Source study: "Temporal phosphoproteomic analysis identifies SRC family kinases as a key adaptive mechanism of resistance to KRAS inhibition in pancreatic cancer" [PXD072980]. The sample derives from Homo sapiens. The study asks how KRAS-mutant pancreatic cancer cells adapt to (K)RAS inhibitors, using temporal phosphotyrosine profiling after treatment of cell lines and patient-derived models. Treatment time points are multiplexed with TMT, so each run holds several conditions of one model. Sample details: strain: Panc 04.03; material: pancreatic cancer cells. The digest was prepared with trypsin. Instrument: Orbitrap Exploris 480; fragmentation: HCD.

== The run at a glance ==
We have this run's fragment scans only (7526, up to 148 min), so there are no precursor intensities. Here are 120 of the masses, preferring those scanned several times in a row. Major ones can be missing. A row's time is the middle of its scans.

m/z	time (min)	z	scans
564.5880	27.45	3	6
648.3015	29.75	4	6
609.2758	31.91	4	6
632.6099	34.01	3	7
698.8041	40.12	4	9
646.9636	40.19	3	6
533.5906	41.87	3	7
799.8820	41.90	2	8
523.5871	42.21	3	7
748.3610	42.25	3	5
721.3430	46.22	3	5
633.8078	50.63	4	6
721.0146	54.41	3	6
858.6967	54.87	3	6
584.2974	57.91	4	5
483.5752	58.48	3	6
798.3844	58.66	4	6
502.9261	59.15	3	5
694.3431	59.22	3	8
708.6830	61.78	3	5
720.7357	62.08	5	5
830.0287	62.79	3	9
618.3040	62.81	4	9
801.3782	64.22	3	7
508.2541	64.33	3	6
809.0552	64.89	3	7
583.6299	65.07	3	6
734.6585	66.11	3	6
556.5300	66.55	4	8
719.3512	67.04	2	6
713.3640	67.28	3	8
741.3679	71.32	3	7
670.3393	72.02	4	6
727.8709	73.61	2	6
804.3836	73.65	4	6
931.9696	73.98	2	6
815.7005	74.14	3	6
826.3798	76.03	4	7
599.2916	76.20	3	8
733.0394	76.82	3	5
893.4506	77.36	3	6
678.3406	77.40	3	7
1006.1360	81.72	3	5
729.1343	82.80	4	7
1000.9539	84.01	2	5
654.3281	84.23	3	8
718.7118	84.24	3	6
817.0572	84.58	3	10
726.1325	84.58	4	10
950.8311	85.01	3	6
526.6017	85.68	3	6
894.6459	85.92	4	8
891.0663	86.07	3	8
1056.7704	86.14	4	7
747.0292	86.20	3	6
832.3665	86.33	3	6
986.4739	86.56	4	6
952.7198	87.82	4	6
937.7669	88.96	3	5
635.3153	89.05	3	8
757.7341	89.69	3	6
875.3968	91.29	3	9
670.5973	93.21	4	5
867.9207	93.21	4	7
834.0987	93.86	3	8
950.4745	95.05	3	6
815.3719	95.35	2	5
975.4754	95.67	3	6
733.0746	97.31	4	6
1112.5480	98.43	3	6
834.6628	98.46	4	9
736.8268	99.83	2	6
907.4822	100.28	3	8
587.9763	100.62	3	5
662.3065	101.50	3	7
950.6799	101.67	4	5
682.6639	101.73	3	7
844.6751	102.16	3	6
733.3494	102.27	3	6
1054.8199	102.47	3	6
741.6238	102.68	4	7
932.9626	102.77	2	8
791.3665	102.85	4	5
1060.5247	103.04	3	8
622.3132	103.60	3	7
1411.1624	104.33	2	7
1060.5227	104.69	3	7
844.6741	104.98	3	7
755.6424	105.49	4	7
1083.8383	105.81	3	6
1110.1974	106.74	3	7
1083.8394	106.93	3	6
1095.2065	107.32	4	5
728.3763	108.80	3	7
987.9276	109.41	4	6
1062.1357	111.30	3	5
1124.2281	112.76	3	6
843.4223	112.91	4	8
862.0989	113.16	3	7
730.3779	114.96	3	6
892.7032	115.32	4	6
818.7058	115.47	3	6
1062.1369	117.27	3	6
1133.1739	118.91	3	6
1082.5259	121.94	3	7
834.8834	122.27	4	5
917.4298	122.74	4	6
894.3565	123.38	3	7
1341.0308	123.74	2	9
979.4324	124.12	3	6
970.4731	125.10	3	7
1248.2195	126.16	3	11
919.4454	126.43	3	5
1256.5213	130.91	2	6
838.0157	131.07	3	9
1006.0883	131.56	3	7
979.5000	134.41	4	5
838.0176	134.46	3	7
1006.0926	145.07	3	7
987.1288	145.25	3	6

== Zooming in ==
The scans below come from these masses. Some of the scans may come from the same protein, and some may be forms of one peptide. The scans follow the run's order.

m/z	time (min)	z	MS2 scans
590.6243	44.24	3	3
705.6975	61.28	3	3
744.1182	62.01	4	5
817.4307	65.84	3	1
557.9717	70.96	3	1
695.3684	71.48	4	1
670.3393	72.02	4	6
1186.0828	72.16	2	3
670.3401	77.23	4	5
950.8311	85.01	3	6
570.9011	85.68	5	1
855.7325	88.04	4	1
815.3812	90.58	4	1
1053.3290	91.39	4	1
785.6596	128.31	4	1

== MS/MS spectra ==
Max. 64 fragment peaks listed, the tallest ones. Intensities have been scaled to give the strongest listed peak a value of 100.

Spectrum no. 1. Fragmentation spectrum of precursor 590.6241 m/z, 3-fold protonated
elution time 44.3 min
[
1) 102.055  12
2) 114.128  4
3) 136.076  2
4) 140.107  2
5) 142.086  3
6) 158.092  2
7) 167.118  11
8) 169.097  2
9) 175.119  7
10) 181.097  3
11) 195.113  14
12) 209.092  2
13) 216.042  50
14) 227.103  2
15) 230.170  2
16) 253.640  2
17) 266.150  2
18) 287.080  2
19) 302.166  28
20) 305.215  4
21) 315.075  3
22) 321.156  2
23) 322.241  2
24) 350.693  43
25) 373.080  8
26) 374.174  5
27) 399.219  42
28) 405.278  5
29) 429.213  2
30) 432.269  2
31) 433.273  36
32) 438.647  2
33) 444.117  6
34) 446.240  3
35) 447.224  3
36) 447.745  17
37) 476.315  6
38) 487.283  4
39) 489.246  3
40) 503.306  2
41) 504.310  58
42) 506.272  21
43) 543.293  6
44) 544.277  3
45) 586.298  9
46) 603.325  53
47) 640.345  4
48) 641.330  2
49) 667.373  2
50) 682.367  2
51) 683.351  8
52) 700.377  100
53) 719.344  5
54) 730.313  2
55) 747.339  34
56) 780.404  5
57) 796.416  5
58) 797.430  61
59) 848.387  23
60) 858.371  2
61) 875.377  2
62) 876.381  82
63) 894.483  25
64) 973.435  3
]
Peptide matches:
* [+304.2071]-QAY[+79.9663]EPPPPPAYR (prob. 99%)
Peak identities: 700.377 -> y6 | 876.381 -> b4 | 797.430 -> y7 | 504.310 -> b2 | 603.325 -> y5 | 216.042 -> imm Y(ph) | 350.693 -> y6^2+ | 399.219 -> y7^2+ | 433.273 -> b1 | 747.339 -> b3 | 302.166 -> y5^2+ | 894.483 -> y8 | 848.387 -> a4 | 506.272 -> y4 | 447.745 -> y8^2+ | 195.113 -> internal-PP | 102.055 -> imm E | 167.118 -> internal-PP-CO | 586.298 -> y5-NH3 | 683.351 -> y6-NH3 | 373.080 -> internal-Y[+79.9663]E | 175.119 -> y1 | 476.315 -> a2 | 444.117 -> internal-AY[+79.9663]E | 719.344 -> a3 | 780.404 -> y7-NH3 | 405.278 -> a1 | 487.283 -> b2-NH3 | 305.215 -> cleaved tag | 973.435 -> b5 | 315.075 -> internal-AY[+79.9663] | 489.246 -> y4-NH3 | 227.103 -> internal-EP | 136.076 -> imm Y | 287.080 -> internal-AY[+79.9663]-CO | 209.092 -> internal-EP-H2O | 169.097 -> internal-PA | 730.313 -> b3-NH3 | 266.150 -> internal-PPA | 321.156 -> y2-NH3 | 858.371 -> b4-H2O | 253.640 -> y4^2+ | 429.213 -> internal-PPAY | 158.092 -> y1-NH3

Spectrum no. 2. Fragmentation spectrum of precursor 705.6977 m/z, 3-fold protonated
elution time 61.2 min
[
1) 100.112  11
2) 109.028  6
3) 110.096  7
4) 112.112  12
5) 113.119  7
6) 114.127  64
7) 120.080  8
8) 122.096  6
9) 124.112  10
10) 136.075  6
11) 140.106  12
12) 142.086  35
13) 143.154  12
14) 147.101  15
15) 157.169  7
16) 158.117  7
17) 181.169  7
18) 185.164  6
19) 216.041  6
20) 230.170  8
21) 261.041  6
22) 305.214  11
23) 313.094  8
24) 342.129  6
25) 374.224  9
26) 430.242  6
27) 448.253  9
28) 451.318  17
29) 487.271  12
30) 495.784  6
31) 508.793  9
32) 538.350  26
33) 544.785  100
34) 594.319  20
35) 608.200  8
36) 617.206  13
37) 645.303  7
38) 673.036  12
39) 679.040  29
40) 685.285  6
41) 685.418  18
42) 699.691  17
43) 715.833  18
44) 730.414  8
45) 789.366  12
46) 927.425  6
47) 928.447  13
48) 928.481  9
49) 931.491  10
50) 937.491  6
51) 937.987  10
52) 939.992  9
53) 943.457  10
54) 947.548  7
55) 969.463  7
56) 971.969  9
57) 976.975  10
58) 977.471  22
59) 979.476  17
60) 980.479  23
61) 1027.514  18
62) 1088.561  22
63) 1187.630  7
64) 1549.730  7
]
Peptide matches:
* [+304.2071]-ARQSPEDVY[+79.9663]FSK[+304.2071] (prob. 99%)
Peak identities: 544.785 -> b7^2+ | 538.350 -> y2 | 1088.561 -> b7 | 594.319 -> b8^2+ | 685.418 -> y3 | 1027.514 -> y5 | 715.833 -> b9^2+ | 451.318 -> y1 | 699.691 -> precursor-H2O^3+ | 928.447 -> y4 | 789.366 -> b10^2+ | 673.036 -> precursor-H3PO4^3+ | 487.271 -> b6^2+ | 305.214 -> cleaved tag | 374.224 -> b4^2+ | 120.080 -> imm F | 730.414 -> b4-NH3 | 1187.630 -> b8 | 342.129 -> internal-PED | 136.075 -> imm Y | 216.041 -> imm Y(ph)

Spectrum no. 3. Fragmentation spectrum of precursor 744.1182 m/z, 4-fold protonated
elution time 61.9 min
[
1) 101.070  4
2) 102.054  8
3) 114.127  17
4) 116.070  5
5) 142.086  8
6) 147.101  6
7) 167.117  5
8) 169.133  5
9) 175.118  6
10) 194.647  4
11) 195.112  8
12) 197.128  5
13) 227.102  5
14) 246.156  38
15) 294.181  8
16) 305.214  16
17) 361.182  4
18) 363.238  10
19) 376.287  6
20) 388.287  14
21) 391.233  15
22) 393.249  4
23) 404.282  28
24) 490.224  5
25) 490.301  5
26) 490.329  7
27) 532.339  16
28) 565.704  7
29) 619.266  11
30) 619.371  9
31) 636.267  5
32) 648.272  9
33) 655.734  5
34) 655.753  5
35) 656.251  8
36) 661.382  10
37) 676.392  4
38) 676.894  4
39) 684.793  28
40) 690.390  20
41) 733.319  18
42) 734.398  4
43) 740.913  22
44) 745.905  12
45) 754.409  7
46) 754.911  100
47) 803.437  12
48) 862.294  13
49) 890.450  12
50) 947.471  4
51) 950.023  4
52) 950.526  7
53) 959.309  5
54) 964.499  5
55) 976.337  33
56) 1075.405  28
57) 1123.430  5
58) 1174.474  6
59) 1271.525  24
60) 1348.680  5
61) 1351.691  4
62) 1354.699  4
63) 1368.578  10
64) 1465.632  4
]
Peptide matches:
* [+304.2071]-VQENDGK[+304.2071]EPPPVVNY[+79.9663]EEDAR (prob. 99%)
Peak identities: 754.911 -> b8^2+ | 246.156 -> y2 | 976.337 -> y7 | 404.282 -> b1 | 684.793 -> y11^2+ | 1075.405 -> y8 | 1271.525 -> y10 | 690.390 -> b7^2+ | 733.319 -> y12^2+ | 305.214 -> cleaved tag | 532.339 -> b2 | 391.233 -> internal-PPPV | 862.294 -> y6 | 890.450 -> b5 | 745.905 -> b8-H2O^2+ | 803.437 -> b9^2+ | 619.266 -> y5 | 661.382 -> b3 | 1368.578 -> y11 | 619.371 -> internal-GK[+304.2071]E | 102.054 -> imm E | 294.181 -> internal-PPV | 195.112 -> internal-PP | 950.526 -> b12^2+ isotope | 490.329 -> internal-GK[+304.2071] | 1174.474 -> y9 | 376.287 -> a1 | 175.118 -> y1 | 169.133 -> internal-PV-CO | 167.117 -> internal-PP-CO | 636.267 -> y10^2+ | 197.128 -> internal-PV | 959.309 -> y7-NH3 | 227.102 -> internal-EP | 490.224 -> y4 | 490.301 -> internal-PPPVV | 361.182 -> y3 | 734.398 -> internal-DGK[+304.2071]E | 101.070 -> imm Q | 1465.632 -> y12 | 947.471 -> b6 | 950.023 -> b12^2+ | 393.249 -> internal-PPVV

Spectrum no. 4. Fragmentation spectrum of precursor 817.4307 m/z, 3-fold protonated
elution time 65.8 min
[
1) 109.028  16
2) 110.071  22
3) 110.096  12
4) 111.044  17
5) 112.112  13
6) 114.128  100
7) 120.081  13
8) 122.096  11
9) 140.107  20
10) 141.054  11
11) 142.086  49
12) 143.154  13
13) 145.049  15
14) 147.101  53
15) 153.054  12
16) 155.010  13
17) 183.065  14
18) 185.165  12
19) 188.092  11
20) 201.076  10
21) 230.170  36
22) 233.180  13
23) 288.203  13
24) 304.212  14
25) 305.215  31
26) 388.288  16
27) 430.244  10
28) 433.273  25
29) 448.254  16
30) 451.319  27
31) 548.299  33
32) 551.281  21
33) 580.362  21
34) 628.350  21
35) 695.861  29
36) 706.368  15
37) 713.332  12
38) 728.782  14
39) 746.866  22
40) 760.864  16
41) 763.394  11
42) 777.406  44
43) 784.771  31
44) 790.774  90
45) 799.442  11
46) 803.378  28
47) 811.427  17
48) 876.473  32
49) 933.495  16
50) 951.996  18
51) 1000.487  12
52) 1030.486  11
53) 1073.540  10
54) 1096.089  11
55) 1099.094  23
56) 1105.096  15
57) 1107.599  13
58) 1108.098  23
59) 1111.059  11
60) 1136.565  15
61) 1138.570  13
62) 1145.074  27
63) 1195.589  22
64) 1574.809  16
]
Peptide matches:
* [+304.2071]-QDSAAVGFDY[+79.9663]K[+304.2071]EK[+304.2071] (prob. 99%)
Peak identities: 777.406 -> b5 | 548.299 -> b2 | 876.473 -> b6 | 784.771 -> precursor-H3PO4^3+ | 305.215 -> cleaved tag | 451.319 -> y1 | 433.273 -> b1 | 1195.589 -> b9 | 580.362 -> y2 | 628.350 -> y4^2+ | 951.996 -> y11^2+ | 811.427 -> precursor-H2O^3+ | 1574.809 -> y7 | 933.495 -> b7 | 706.368 -> b4 | 120.081 -> imm F | 1000.487 -> b12^2+

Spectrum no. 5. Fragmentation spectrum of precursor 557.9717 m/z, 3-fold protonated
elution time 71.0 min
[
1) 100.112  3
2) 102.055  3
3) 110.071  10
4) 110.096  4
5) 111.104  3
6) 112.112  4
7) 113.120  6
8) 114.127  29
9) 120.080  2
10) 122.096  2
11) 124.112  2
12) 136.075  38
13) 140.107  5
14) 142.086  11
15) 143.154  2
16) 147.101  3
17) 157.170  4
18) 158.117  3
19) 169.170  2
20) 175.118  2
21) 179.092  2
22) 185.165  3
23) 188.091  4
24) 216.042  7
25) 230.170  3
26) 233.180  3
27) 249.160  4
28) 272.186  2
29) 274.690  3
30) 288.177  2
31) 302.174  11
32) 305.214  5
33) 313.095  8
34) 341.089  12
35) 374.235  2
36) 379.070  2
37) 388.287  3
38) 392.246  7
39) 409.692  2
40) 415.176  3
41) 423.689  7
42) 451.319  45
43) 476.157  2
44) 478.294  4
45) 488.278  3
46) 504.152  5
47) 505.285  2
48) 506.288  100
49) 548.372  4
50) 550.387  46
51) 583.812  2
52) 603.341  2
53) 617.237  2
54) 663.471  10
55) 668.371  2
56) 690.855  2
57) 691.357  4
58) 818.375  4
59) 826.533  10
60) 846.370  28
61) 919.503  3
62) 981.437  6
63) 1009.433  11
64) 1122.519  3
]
Peptide matches:
* [+304.2071]-SNPY[+79.9663]YIVK[+304.2071] (prob. 99%)
Peak identities: 506.288 -> b2 | 550.387 -> y2 | 451.319 -> y1 | 136.075 -> imm Y | 846.370 -> b4 | 341.089 -> internal-PY[+79.9663] | 1009.433 -> b5 | 826.533 -> y4 | 663.471 -> y3 | 313.095 -> internal-PY[+79.9663]-CO | 392.246 -> b1 | 216.042 -> imm Y(ph) | 981.437 -> a5 | 305.214 -> cleaved tag | 504.152 -> internal-PY[+79.9663]Y | 478.294 -> a2 | 818.375 -> a4 | 488.278 -> b2-H2O | 1122.519 -> b6 | 603.341 -> b3 | 583.812 -> y6^2+ | 617.237 -> internal-PY[+79.9663]YI

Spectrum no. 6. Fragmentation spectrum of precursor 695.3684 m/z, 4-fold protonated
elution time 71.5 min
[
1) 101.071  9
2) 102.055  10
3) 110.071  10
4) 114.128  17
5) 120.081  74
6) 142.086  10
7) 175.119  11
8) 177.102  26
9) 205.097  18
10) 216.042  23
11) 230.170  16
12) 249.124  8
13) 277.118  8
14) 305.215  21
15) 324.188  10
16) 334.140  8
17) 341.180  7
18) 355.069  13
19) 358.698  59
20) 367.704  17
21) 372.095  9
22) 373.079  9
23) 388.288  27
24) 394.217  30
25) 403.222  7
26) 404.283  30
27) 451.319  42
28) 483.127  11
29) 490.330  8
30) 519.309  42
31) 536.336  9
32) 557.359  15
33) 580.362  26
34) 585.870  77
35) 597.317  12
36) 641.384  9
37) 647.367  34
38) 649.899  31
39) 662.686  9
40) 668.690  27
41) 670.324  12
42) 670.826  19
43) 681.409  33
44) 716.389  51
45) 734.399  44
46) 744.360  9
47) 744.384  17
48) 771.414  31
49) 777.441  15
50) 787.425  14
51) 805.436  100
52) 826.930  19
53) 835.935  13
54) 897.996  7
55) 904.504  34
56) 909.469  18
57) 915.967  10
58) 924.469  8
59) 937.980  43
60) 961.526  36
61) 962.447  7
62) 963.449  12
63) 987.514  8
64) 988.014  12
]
Peptide matches:
* [+304.2071]-VDQSAVGFEY[+79.9663]QGK[+304.2071]TEK[+304.2071] (prob. 99%)
Peak identities: 805.436 -> b5 | 585.870 -> y5^2+ | 120.081 -> imm F | 716.389 -> b4-H2O | 734.399 -> b4 | 937.980 -> y10^2+ | 519.309 -> b2 | 451.319 -> y1 | 961.526 -> b7 | 647.367 -> b3 | 904.504 -> b6 | 681.409 -> y3 | 771.414 -> y7^2+ | 649.899 -> y6^2+ | 404.283 -> b1 | 177.102 -> internal-GF-CO | 580.362 -> y2 | 216.042 -> imm Y(ph) | 305.215 -> cleaved tag | 826.930 -> y8-H2O^2+ | 205.097 -> internal-GF | 909.469 -> y9^2+ | 557.359 -> y4^2+ | 777.441 -> a5 | 787.425 -> b5-H2O | 835.935 -> y8^2+ | 355.069 -> internal-EY[+79.9663]-H2O | 988.014 -> y11^2+ isotope | 102.055 -> imm E | 373.079 -> internal-EY[+79.9663] | 641.384 -> y6-NH3^2+ | 372.095 -> internal-Y[+79.9663]Q | 101.071 -> imm Q | 334.140 -> internal-GFE | 987.514 -> y11^2+ | 277.118 -> internal-FE | 490.330 -> internal-GK[+304.2071] | 249.124 -> internal-FE-CO

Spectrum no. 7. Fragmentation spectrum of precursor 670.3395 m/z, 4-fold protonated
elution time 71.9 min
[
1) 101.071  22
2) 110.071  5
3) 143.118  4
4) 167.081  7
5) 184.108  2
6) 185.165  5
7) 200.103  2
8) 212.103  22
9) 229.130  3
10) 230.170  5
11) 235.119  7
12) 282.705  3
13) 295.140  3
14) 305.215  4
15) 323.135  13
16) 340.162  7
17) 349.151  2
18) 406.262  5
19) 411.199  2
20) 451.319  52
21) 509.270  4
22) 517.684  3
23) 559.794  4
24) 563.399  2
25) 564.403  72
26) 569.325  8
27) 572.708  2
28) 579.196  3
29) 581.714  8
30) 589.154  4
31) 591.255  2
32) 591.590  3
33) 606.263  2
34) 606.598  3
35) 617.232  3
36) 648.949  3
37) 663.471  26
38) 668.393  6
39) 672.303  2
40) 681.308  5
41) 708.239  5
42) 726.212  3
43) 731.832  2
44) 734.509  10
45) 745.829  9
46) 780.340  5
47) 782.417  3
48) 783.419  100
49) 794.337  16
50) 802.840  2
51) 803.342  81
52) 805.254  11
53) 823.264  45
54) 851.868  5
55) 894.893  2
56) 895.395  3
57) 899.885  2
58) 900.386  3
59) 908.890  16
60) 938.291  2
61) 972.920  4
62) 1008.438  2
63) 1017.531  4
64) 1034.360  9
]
Peptide matches:
* [+304.2071]-TYVDPHTY[+79.9663]EDPNQAVLK[+304.2071] (prob. 99%)
Peak identities: 783.419 -> b4 | 803.342 -> b10^2+ | 564.403 -> y2 | 451.319 -> y1 | 823.264 -> internal-PHTY[+79.9663]ED | 663.471 -> y3 | 101.071 -> imm Q | 212.103 -> internal-PN | 908.890 -> b12^2+ | 794.337 -> b10-H2O^2+ | 734.509 -> y4 | 745.829 -> b9^2+ | 569.325 -> b2 | 235.119 -> internal-PH | 340.162 -> internal-PNQ | 668.393 -> b3 | 708.239 -> internal-PHTY[+79.9663]E | 851.868 -> b11^2+ | 406.262 -> b1 | 681.308 -> b8^2+ | 110.071 -> imm H | 1017.531 -> b6 | 589.154 -> internal-TY[+79.9663]ED | 972.920 -> b13^2+ | 509.270 -> b6^2+ | 305.215 -> cleaved tag | 559.794 -> b7^2+ | 579.196 -> internal-PHTY[+79.9663] | 282.705 -> y2^2+ | 900.386 -> b12-H2O^2+ isotope | 1008.438 -> b14^2+ | 672.303 -> b8-H2O^2+ | 411.199 -> internal-PNQA | 184.108 -> internal-PN-CO | 200.103 -> internal-QA | 899.885 -> b12-H2O^2+

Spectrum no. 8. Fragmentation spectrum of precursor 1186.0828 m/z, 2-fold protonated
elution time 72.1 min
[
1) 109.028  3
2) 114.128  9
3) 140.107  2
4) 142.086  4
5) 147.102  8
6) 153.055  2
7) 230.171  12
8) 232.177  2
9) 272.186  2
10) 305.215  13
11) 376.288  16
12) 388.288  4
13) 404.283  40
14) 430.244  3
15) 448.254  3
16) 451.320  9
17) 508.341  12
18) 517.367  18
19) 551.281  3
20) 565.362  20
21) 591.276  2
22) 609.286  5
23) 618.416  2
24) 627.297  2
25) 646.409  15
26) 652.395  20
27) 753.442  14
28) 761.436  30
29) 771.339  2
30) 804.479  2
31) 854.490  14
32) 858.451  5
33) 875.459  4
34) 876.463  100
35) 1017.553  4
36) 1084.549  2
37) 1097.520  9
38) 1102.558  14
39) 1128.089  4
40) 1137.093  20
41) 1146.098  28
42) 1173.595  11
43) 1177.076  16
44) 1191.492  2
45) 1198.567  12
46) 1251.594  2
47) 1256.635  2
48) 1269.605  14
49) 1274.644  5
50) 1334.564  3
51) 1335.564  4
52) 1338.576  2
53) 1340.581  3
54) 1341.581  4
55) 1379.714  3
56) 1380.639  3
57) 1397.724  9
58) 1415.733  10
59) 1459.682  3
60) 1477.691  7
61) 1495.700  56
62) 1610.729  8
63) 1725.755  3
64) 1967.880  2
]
Peptide matches:
* [+304.2071]-VLEDDPEATY[+79.9663]TTSGGK[+304.2071] (prob. 99%)
Peak identities: 876.463 -> b5 | 1495.700 -> y11 | 404.283 -> b1 | 761.436 -> b4 | 652.395 -> y4 | 565.362 -> y3 | 1137.093 -> precursor-H3PO4^2+ | 517.367 -> b2 | 1177.076 -> precursor-H2O^2+ | 376.288 -> a1 | 646.409 -> b3 | 1102.558 -> b7 | 854.490 -> y6 | 753.442 -> y5 | 1269.605 -> y9 | 305.215 -> cleaved tag | 1198.567 -> y8 | 508.341 -> y2 | 1173.595 -> b8 | 451.320 -> y1 | 1097.520 -> y7 | 1610.729 -> y12 | 1477.691 -> y11-H2O | 1274.644 -> b9 | 858.451 -> b5-H2O | 1725.755 -> y13 | 1380.639 -> y10-H2O | 1084.549 -> b7-H2O | 1967.880 -> y15 | 1256.635 -> b9-H2O | 1251.594 -> y9-H2O | 618.416 -> a3 | 591.276 -> y8-NH3^2+

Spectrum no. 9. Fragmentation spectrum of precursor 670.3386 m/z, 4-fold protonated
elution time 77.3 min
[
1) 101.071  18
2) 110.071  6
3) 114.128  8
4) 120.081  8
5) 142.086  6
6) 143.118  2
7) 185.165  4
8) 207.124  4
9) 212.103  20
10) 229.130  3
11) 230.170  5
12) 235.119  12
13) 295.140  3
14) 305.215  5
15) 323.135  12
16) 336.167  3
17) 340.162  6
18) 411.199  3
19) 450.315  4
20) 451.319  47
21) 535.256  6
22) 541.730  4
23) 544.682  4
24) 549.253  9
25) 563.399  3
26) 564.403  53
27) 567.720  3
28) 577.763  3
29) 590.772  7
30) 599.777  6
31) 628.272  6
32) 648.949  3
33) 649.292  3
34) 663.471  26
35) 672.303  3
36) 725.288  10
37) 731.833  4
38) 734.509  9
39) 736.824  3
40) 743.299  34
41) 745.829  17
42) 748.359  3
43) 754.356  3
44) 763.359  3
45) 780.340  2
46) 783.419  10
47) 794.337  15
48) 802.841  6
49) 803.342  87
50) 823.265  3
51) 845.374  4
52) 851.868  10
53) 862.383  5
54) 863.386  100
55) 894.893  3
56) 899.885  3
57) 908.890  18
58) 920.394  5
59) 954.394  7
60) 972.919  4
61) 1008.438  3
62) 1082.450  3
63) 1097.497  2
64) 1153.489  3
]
Same precursor as scan 7, but 5 min later. A modification may sit on another residue here, which would move the fragments between the two sites. Shared peaks include scan 7's b11^2+, b12^2+, b13^2+, b14^2+, y1, y2, y3 and y4.
Peptide matches:
* [+304.2071]-TY[+79.9663]VDPHTYEDPNQAVLK[+304.2071] (prob. 99%)
Peak identities: 863.386 -> b4 | 803.342 -> b10^2+ | 564.403 -> y2 | 451.319 -> y1 | 743.299 -> internal-PHTYED | 663.471 -> y3 | 212.103 -> internal-PN | 101.071 -> imm Q | 908.890 -> b12^2+ | 745.829 -> b9^2+ | 794.337 -> b10-H2O^2+ | 235.119 -> internal-PH | 851.868 -> b11^2+ | 734.509 -> y4 | 549.253 -> b6^2+ | 590.772 -> b7-H2O^2+ | 599.777 -> b7^2+ | 628.272 -> internal-PHTYE | 110.071 -> imm H | 340.162 -> internal-PNQ | 305.215 -> cleaved tag | 972.919 -> b13^2+ | 845.374 -> b4-H2O | 207.124 -> internal-PH-CO | 672.303 -> b8-H2O^2+ | 736.824 -> b9-H2O^2+ | 411.199 -> internal-PNQA | 649.292 -> b2 | 899.885 -> b12-H2O^2+ | 748.359 -> b3 | 336.167 -> internal-PHT | 1008.438 -> b14^2+ | 1097.497 -> b6

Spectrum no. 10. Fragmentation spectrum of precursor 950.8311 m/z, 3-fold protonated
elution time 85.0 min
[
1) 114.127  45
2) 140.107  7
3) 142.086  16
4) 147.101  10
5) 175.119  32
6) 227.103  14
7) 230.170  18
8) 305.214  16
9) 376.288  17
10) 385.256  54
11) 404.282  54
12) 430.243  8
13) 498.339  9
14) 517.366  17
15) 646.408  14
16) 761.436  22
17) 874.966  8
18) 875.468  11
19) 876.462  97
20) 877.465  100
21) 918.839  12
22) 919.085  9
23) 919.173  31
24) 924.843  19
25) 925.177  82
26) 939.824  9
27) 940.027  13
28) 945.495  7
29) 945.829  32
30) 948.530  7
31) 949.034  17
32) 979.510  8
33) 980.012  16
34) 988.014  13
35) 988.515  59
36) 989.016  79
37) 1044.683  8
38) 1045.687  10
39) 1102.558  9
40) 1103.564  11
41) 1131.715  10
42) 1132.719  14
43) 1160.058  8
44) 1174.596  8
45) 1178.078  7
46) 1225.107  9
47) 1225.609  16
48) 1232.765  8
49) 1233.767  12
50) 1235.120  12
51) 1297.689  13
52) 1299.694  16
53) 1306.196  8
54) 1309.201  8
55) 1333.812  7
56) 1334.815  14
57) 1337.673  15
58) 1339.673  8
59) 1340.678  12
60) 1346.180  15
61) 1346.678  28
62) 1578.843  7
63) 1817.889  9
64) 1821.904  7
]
Relative to scan 8, the neutral mass is about 479.32 Da heavier. The peaks in common include scan 8's b1, b2, b3, b4, b5 and b7. Moved by the same mass: scan 8's y3 to 1044.683 (y7 here), y4 to 1131.715 (y8 here), y5 to 1232.765 (y9 here), y6 to 1333.812 (y10 here).
Peptide matches:
* [+304.2071]-VLEDDPEATY[+79.9663]TTSGGK[+304.2071]IPIR (prob. 95%)
* [+304.2071]-VLEDDPEAT[+79.9663]YTTSGGK[+304.2071]IPIR (prob. 5%)
Peak identities, assuming the first: 877.465 -> b5 isotope | 876.462 -> b5 | 404.282 -> b1 | 385.256 -> y3 | 175.119 -> y1 | 761.436 -> b4 | 517.366 -> b2 | 376.288 -> a1 | 305.214 -> cleaved tag | 1225.609 -> b17-NH3^2+ isotope | 646.408 -> b3 | 1132.719 -> y8 isotope | 988.014 -> y15^2+ | 1103.564 -> b7 isotope | 875.468 -> y13^2+ isotope | 1131.715 -> y8 | 1102.558 -> b7 | 1225.107 -> b17-NH3^2+ | 498.339 -> y4 | 874.966 -> y13^2+ | 1232.765 -> y9 | 1044.683 -> y7 | 1333.812 -> y10

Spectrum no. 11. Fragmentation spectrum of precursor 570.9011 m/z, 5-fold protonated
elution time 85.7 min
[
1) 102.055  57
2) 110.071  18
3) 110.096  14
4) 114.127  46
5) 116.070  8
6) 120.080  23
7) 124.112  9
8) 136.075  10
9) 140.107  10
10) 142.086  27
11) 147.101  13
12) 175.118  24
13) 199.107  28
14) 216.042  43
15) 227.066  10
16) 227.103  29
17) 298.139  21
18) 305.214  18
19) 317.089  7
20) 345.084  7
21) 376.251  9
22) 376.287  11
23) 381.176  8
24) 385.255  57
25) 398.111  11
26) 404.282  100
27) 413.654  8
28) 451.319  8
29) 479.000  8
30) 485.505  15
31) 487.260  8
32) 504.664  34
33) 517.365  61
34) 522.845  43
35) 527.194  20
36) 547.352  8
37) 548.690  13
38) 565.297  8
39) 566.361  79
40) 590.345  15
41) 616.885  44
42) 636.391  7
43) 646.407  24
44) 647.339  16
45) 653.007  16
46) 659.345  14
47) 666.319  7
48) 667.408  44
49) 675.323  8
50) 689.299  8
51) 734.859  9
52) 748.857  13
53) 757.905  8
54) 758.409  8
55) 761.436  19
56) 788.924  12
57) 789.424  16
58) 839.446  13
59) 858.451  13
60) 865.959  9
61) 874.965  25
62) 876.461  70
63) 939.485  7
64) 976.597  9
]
The same neutral mass as scan 10, in a different charge state. Recurring here: that scan's b1, b2, b3, b4, b5, y1, y3 and y13^2+.
Peptide matches:
* [+304.2071]-VLEDDPEATY[+79.9663]TTSGGK[+304.2071]IPIR (prob. 99%)
Peak identities: 404.282 -> b1 | 566.361 -> y8^2+ | 876.461 -> b5 | 517.365 -> b2 | 385.255 -> y3 | 102.055 -> imm E | 616.885 -> y9^2+ | 667.408 -> y10^2+ | 522.845 -> y7^2+ | 216.042 -> imm Y(ph) | 227.103 -> internal-PE | 199.107 -> internal-PE-CO | 874.965 -> y13^2+ | 646.407 -> b3 | 175.118 -> y1 | 298.139 -> internal-PEA | 761.436 -> b4 | 305.214 -> cleaved tag | 789.424 -> y11^2+ isotope | 858.451 -> b5-H2O | 839.446 -> y12^2+ | 788.924 -> y11^2+ | 376.287 -> a1 | 136.075 -> imm Y | 865.959 -> y13-H2O^2+ | 547.352 -> internal-GGK[+304.2071] | 345.084 -> internal-TY[+79.9663] | 317.089 -> internal-TY[+79.9663]-CO | 939.485 -> y14^2+

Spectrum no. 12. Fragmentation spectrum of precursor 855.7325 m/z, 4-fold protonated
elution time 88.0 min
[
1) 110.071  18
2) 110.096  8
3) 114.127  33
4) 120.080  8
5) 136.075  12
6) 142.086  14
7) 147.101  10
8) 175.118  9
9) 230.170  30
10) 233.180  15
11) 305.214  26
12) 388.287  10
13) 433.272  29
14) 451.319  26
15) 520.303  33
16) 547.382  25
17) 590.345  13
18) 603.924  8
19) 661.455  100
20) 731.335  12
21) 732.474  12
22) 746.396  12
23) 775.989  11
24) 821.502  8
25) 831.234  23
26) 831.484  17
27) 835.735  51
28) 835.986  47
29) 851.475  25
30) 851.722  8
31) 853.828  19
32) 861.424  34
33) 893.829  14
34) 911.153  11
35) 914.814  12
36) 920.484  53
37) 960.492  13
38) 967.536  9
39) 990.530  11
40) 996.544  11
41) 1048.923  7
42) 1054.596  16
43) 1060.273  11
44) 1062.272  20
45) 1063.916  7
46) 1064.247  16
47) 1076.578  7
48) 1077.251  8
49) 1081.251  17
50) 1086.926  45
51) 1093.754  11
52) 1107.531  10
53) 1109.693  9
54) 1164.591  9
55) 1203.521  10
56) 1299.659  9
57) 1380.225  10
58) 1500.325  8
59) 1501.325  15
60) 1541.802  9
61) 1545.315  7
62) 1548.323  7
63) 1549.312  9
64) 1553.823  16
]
Peptide matches:
* [+304.2071]-QSPEDVY[+79.9663]FSK[+304.2071]SEQLK[+304.2071]PLK[+304.2071] (prob. 99%)
Peak identities: 661.455 -> y3 | 920.484 -> b15^3+ | 861.424 -> b5 | 520.303 -> b2 | 433.272 -> b1 | 305.214 -> cleaved tag | 451.319 -> y1 | 547.382 -> y4^2+ | 851.475 -> precursor-NH3^4+ | 831.234 -> precursor-H3PO4^4+ | 853.828 -> y13^3+ | 831.484 -> precursor-H3PO4^4+ isotope | 960.492 -> b6 | 136.075 -> imm Y | 732.474 -> y7^2+ | 746.396 -> b4 | 990.530 -> b17^3+ | 996.544 -> y17^3+ | 1093.754 -> y4 | 775.989 -> y8^2+ | 1107.531 -> b13^2+ | 1380.225 -> b15^2+ | 1203.521 -> b7 | 967.536 -> y16^3+ | 120.080 -> imm F | 851.722 -> precursor-NH3^4+ isotope | 603.924 -> y5^2+

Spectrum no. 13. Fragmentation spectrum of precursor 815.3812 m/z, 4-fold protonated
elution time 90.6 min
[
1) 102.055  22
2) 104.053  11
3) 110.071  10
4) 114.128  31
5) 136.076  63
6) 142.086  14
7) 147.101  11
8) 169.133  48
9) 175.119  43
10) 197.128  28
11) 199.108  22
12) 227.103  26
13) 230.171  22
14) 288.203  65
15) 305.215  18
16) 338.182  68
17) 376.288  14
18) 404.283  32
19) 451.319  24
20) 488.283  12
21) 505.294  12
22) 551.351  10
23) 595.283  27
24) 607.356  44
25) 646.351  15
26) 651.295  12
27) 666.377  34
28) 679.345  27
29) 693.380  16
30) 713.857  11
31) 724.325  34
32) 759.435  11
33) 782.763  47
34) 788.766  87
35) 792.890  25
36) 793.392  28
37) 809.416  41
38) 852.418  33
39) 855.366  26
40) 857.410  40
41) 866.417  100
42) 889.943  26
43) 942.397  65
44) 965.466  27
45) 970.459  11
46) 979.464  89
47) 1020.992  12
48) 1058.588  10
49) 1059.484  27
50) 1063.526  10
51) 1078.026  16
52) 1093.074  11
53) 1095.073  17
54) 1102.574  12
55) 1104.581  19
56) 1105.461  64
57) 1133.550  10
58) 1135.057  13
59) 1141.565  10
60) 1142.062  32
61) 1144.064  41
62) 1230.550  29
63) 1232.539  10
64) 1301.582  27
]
Peptide matches:
* [+304.2071]-AELSY[+79.9663]RGPVSGTEPEPVYSMEAADYR (prob. 90%)
Peak identities: 866.417 -> b13^2+ | 979.464 -> b15^2+ | 338.182 -> y2 | 942.397 -> y8 | 1105.461 -> y9 | 136.076 -> imm Y | 169.133 -> internal-PV-CO | 175.119 -> y1 | 857.410 -> b13-H2O^2+ | 724.325 -> y6 | 793.392 -> b12-H2O^2+ isotope | 197.128 -> internal-PV | 1301.582 -> y11 | 679.345 -> b9^2+ | 595.283 -> y5 | 227.103 -> internal-EP | 855.366 -> y7 | 792.890 -> b12-H2O^2+ | 199.108 -> internal-EP-CO | 102.055 -> imm E | 305.215 -> cleaved tag | 651.295 -> y11^2+ | 505.294 -> b2 | 970.459 -> b15-H2O^2+ | 104.053 -> imm M | 713.857 -> b10-H2O^2+

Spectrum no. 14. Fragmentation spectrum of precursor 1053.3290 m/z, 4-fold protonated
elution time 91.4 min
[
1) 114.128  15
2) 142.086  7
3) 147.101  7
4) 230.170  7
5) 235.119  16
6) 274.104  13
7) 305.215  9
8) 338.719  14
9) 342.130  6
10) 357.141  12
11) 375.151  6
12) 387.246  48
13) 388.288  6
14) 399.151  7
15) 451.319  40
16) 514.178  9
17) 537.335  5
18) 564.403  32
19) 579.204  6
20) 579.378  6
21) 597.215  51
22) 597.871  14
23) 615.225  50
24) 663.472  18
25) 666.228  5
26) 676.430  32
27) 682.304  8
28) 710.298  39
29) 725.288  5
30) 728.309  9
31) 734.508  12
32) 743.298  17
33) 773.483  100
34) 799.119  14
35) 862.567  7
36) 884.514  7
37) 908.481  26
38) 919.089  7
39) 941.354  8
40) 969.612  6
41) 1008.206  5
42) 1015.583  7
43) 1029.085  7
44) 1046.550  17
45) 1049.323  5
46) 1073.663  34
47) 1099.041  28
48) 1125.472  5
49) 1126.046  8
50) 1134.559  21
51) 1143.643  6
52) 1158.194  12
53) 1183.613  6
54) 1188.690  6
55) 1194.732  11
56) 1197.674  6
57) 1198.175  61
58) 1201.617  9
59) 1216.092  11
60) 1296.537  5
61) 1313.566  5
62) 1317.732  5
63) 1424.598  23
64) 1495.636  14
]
Compared with scan 7, the neutral mass is about 1531.96 Da heavier. The peaks in common include that scan's y1, y2, y3 and y4.
Peptide matches:
* [+304.2071]-SEQLK[+304.2071]PLK[+304.2071]TY[+79.9663]VDPHTYEDPNQAVLK[+304.2071] (prob. 95%)
Peak identities: 1198.175 -> b12^2+ | 451.319 -> y1 | 1073.663 -> y7 | 564.403 -> y2 | 908.481 -> y13^2+ | 663.472 -> y3 | 743.298 -> internal-PHTYED | 1046.550 -> b18^3+ | 799.119 -> b12^3+ | 597.871 -> b5^2+ | 734.508 -> y4 | 1194.732 -> b5 | 305.215 -> cleaved tag | 919.089 -> b8^2+ | 862.567 -> y5 | 342.130 -> internal-EDP | 1188.690 -> y8 | 969.612 -> b9^2+ | 537.335 -> y7^2+ | 1008.206 -> b17^3+ | 1317.732 -> y9

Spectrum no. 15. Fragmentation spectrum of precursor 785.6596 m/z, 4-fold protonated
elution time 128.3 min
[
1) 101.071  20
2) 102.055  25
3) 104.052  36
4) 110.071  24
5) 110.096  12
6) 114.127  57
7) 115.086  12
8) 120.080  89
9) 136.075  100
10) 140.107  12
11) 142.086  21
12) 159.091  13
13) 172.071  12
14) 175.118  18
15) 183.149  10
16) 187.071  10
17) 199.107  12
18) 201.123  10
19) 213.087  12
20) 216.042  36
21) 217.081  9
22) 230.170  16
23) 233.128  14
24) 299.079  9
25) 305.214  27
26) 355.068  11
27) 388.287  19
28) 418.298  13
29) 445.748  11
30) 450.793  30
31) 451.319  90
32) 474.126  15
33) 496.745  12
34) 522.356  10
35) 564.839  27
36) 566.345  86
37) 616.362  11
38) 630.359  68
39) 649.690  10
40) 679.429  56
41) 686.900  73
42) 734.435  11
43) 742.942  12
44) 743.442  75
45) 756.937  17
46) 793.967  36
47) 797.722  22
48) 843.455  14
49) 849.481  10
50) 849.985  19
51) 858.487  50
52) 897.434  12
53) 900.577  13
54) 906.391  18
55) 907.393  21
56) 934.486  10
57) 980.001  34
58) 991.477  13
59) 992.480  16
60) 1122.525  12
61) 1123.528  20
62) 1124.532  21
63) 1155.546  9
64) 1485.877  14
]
Peptide matches:
* [+304.2071]-YK[+304.2071]PMMIITEY[+79.9663]MENGALDK[+304.2071] (prob. 99%)
Peak identities: 136.075 -> imm Y | 451.319 -> y1 | 566.345 -> y2 | 743.442 -> b7^2+ | 686.900 -> b6^2+ | 630.359 -> b5^2+ | 679.429 -> y3 | 858.487 -> b9^2+ | 216.042 -> imm Y(ph) | 793.967 -> b8^2+ | 104.052 -> imm M | 980.001 -> b10^2+ | 450.793 -> b2^2+ | 305.214 -> cleaved tag | 564.839 -> b4^2+ | 102.055 -> imm E | 849.985 -> b9-H2O^2+ isotope | 474.126 -> internal-TEY[+79.9663] | 1485.877 -> b7 | 900.577 -> b2 | 172.071 -> internal-NG | 734.435 -> b7-H2O^2+ | 849.481 -> b9-H2O^2+

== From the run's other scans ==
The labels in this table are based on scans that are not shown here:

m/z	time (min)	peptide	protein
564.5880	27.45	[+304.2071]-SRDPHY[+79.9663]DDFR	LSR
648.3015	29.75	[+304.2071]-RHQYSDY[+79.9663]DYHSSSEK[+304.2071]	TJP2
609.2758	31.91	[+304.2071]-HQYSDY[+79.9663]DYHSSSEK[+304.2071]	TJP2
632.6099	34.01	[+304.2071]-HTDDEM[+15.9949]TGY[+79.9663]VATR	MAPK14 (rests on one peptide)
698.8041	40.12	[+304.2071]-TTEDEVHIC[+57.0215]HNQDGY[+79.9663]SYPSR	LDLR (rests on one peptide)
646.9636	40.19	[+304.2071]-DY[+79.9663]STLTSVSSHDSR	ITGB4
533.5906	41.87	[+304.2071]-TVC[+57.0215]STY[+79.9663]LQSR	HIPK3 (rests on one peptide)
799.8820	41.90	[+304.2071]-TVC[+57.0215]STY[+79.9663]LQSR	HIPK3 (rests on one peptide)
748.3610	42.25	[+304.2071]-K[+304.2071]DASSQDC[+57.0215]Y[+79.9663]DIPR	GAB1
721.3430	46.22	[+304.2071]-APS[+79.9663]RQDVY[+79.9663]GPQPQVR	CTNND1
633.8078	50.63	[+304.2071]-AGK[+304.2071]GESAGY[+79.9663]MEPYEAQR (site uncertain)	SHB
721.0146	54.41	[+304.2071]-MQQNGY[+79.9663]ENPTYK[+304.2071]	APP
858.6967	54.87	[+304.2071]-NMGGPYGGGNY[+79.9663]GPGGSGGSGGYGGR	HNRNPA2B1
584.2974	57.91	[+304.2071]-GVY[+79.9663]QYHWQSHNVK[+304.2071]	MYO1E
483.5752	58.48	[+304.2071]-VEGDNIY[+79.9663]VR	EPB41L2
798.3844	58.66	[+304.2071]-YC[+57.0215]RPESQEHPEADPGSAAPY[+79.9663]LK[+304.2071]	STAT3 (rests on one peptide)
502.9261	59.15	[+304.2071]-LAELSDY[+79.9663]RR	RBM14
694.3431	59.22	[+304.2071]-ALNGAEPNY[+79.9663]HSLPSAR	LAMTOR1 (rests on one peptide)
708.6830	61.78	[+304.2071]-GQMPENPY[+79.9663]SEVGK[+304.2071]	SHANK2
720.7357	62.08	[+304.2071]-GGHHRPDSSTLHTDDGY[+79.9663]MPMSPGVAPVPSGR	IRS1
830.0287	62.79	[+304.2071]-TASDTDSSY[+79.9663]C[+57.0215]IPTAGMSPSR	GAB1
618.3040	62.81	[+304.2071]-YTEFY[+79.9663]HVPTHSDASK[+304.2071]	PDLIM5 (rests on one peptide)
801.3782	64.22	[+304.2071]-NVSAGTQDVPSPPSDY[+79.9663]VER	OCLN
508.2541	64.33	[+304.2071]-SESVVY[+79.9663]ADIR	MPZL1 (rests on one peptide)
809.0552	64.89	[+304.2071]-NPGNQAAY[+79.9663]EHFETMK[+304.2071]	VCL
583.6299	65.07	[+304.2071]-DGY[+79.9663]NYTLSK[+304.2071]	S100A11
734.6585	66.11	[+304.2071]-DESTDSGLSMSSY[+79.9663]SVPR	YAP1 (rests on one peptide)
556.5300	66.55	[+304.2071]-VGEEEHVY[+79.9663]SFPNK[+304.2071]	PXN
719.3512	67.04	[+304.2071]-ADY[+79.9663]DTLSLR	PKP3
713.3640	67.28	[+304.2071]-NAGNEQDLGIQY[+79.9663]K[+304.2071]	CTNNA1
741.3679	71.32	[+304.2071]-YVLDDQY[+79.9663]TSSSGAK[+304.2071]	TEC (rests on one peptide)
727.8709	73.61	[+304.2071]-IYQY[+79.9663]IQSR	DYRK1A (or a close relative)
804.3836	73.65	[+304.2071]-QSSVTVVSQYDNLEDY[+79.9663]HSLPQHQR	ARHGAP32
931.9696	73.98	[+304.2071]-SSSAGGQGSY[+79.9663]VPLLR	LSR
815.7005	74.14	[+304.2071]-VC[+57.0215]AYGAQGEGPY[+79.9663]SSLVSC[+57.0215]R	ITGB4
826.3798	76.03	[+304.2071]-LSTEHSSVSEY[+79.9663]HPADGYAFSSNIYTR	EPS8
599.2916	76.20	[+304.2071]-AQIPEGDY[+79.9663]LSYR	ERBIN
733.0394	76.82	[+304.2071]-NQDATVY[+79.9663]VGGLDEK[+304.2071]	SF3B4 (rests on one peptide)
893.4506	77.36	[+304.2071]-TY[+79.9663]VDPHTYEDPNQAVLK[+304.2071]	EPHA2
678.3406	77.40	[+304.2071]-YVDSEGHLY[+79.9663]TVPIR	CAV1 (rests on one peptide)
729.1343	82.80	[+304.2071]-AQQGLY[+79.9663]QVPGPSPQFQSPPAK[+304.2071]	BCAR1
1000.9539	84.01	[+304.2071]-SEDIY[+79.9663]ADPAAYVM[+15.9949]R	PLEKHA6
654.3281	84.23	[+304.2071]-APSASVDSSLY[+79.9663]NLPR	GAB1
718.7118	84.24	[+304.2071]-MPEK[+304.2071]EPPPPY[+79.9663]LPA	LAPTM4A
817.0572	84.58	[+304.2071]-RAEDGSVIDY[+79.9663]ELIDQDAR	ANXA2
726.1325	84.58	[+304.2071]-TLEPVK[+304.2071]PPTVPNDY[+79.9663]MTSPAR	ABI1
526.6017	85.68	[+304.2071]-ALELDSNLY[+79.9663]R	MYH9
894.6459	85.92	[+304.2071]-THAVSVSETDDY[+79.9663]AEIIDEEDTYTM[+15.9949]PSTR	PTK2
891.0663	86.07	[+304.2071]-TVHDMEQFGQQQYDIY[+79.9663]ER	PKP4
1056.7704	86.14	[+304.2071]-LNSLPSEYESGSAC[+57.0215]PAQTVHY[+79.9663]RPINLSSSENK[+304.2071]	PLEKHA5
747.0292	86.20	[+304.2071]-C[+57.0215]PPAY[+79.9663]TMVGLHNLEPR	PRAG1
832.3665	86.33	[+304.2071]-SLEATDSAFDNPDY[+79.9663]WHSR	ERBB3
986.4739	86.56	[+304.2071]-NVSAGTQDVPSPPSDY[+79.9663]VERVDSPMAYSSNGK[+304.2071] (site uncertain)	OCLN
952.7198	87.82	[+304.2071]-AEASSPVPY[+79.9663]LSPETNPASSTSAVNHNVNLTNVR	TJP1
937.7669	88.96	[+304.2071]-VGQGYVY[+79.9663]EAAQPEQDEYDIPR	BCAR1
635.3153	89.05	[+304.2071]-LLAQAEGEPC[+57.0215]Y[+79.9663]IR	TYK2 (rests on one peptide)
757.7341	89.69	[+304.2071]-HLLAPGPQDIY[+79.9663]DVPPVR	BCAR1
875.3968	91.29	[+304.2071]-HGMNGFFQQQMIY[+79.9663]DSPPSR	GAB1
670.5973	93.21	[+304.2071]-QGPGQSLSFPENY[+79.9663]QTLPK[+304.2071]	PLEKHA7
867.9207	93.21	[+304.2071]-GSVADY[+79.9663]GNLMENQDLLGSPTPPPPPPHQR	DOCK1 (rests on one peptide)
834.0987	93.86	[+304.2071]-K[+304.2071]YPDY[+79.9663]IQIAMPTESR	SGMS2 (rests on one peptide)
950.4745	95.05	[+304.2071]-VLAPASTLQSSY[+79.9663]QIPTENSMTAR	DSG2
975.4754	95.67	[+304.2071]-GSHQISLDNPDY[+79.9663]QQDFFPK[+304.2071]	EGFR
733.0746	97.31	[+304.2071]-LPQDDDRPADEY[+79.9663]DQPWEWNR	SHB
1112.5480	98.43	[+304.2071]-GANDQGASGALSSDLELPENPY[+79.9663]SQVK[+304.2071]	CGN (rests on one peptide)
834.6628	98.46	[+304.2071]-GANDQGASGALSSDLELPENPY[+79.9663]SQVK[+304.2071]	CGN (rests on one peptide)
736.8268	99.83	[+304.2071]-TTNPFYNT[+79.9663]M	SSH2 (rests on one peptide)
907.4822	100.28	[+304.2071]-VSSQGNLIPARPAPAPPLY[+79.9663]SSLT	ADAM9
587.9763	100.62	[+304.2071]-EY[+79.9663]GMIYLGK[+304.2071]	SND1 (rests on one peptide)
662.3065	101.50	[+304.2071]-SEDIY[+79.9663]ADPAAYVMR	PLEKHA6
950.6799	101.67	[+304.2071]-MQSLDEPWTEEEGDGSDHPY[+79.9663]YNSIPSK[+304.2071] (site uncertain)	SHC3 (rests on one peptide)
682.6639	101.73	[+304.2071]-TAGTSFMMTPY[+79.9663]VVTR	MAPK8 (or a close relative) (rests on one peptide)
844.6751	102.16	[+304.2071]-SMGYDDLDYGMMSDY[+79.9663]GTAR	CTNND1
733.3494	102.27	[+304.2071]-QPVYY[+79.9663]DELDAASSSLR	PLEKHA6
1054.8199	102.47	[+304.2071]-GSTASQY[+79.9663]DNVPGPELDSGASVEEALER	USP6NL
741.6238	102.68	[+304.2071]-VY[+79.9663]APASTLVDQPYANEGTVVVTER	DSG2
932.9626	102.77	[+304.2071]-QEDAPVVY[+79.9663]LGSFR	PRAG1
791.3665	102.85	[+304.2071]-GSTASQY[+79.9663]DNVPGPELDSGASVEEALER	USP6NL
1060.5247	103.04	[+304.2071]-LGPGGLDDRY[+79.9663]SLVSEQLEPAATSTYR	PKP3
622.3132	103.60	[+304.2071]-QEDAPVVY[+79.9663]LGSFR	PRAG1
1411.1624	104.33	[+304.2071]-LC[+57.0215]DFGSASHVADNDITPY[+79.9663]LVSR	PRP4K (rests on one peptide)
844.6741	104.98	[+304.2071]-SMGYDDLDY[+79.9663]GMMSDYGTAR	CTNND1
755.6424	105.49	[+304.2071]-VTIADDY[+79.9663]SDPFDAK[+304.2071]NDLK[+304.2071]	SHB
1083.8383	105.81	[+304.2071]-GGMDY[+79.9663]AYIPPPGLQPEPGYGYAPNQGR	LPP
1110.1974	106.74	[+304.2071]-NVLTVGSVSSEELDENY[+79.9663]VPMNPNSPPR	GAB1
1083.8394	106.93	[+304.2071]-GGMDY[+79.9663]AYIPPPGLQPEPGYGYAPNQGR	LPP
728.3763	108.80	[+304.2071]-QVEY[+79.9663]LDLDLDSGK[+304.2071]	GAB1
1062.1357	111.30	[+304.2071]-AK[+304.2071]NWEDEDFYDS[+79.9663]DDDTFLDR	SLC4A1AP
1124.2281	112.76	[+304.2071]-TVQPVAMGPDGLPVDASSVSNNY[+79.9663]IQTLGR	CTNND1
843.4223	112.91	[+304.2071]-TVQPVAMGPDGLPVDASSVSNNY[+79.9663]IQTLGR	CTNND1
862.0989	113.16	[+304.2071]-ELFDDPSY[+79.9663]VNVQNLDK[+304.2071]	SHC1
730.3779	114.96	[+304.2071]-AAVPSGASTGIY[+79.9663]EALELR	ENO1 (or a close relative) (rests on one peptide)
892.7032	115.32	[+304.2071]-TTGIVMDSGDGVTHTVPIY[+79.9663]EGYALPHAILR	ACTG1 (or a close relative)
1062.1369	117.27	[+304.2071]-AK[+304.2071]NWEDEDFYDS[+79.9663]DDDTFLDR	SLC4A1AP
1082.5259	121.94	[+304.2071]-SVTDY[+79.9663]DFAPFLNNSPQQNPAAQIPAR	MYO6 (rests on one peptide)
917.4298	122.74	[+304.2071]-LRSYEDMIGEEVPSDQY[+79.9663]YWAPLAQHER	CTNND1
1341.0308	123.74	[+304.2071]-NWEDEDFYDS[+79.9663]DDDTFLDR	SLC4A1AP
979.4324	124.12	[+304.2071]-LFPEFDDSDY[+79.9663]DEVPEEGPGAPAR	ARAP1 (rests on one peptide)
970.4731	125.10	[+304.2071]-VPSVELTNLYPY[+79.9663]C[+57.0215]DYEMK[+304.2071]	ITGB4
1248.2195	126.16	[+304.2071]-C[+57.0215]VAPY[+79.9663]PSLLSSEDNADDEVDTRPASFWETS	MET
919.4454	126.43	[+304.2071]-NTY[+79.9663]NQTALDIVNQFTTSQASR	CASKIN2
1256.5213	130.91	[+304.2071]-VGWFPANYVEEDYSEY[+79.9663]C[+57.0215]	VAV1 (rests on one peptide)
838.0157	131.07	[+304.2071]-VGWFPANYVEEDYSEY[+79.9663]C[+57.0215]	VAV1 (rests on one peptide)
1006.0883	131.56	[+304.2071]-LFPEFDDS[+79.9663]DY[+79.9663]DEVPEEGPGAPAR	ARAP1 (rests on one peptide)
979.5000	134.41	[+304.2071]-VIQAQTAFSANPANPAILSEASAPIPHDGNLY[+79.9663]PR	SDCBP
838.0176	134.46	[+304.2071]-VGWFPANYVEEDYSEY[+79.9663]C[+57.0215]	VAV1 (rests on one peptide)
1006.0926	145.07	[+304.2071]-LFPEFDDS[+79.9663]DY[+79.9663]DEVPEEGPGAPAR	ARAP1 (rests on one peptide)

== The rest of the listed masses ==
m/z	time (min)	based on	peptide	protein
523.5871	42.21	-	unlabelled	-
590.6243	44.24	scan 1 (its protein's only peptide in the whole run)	[+304.2071]-QAY[+79.9663]EPPPPPAYR	TRIP6 (rests on one peptide)
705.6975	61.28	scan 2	[+304.2071]-ARQSPEDVY[+79.9663]FSK[+304.2071]	EPHA2
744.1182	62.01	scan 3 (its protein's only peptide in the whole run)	[+304.2071]-VQENDGK[+304.2071]EPPPVVNY[+79.9663]EEDAR	FER (rests on one peptide)
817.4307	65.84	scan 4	[+304.2071]-QDSAAVGFDY[+79.9663]K[+304.2071]EK[+304.2071]	CTTN
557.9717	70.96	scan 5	[+304.2071]-SNPY[+79.9663]YIVK[+304.2071]	SMC3
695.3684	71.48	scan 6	[+304.2071]-VDQSAVGFEY[+79.9663]QGK[+304.2071]TEK[+304.2071]	CTTN
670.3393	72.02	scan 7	[+304.2071]-TYVDPHTY[+79.9663]EDPNQAVLK[+304.2071]	EPHA2
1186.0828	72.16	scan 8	[+304.2071]-VLEDDPEATY[+79.9663]TTSGGK[+304.2071]	EPHA2
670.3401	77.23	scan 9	[+304.2071]-TY[+79.9663]VDPHTYEDPNQAVLK[+304.2071]	EPHA2
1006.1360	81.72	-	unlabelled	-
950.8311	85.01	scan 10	[+304.2071]-VLEDDPEATY[+79.9663]TTSGGK[+304.2071]IPIR (site uncertain)	EPHA2
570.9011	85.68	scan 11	[+304.2071]-VLEDDPEATY[+79.9663]TTSGGK[+304.2071]IPIR	EPHA2
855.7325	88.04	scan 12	[+304.2071]-QSPEDVY[+79.9663]FSK[+304.2071]SEQLK[+304.2071]PLK[+304.2071]	EPHA2
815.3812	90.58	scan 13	[+304.2071]-AELSY[+79.9663]RGPVSGTEPEPVYSMEAADYR	CTTN
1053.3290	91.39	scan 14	[+304.2071]-SEQLK[+304.2071]PLK[+304.2071]TY[+79.9663]VDPHTYEDPNQAVLK[+304.2071]	EPHA2
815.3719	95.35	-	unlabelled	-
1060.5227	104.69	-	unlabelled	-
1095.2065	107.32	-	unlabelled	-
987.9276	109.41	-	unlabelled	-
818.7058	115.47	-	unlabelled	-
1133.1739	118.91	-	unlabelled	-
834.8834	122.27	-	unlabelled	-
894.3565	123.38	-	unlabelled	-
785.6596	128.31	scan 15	[+304.2071]-YK[+304.2071]PMMIITEY[+79.9663]MENGALDK[+304.2071]	EPHA2
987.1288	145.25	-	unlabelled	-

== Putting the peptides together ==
- Scans 2, 7, 8, 9, 10, 11, 12, 14 and 15: 7 peptides of Ephrin type-A receptor 2 (EPHA2, P29317). These scans cover residues 567-603, 685-702 and 763-782 of its 976 residues.
- Scans 4, 6 and 13: 3 peptides of Src substrate cortactin (CTTN, Q14247). These scans cover residues 132-147, 280-292 and 429-454 of its 550 residues.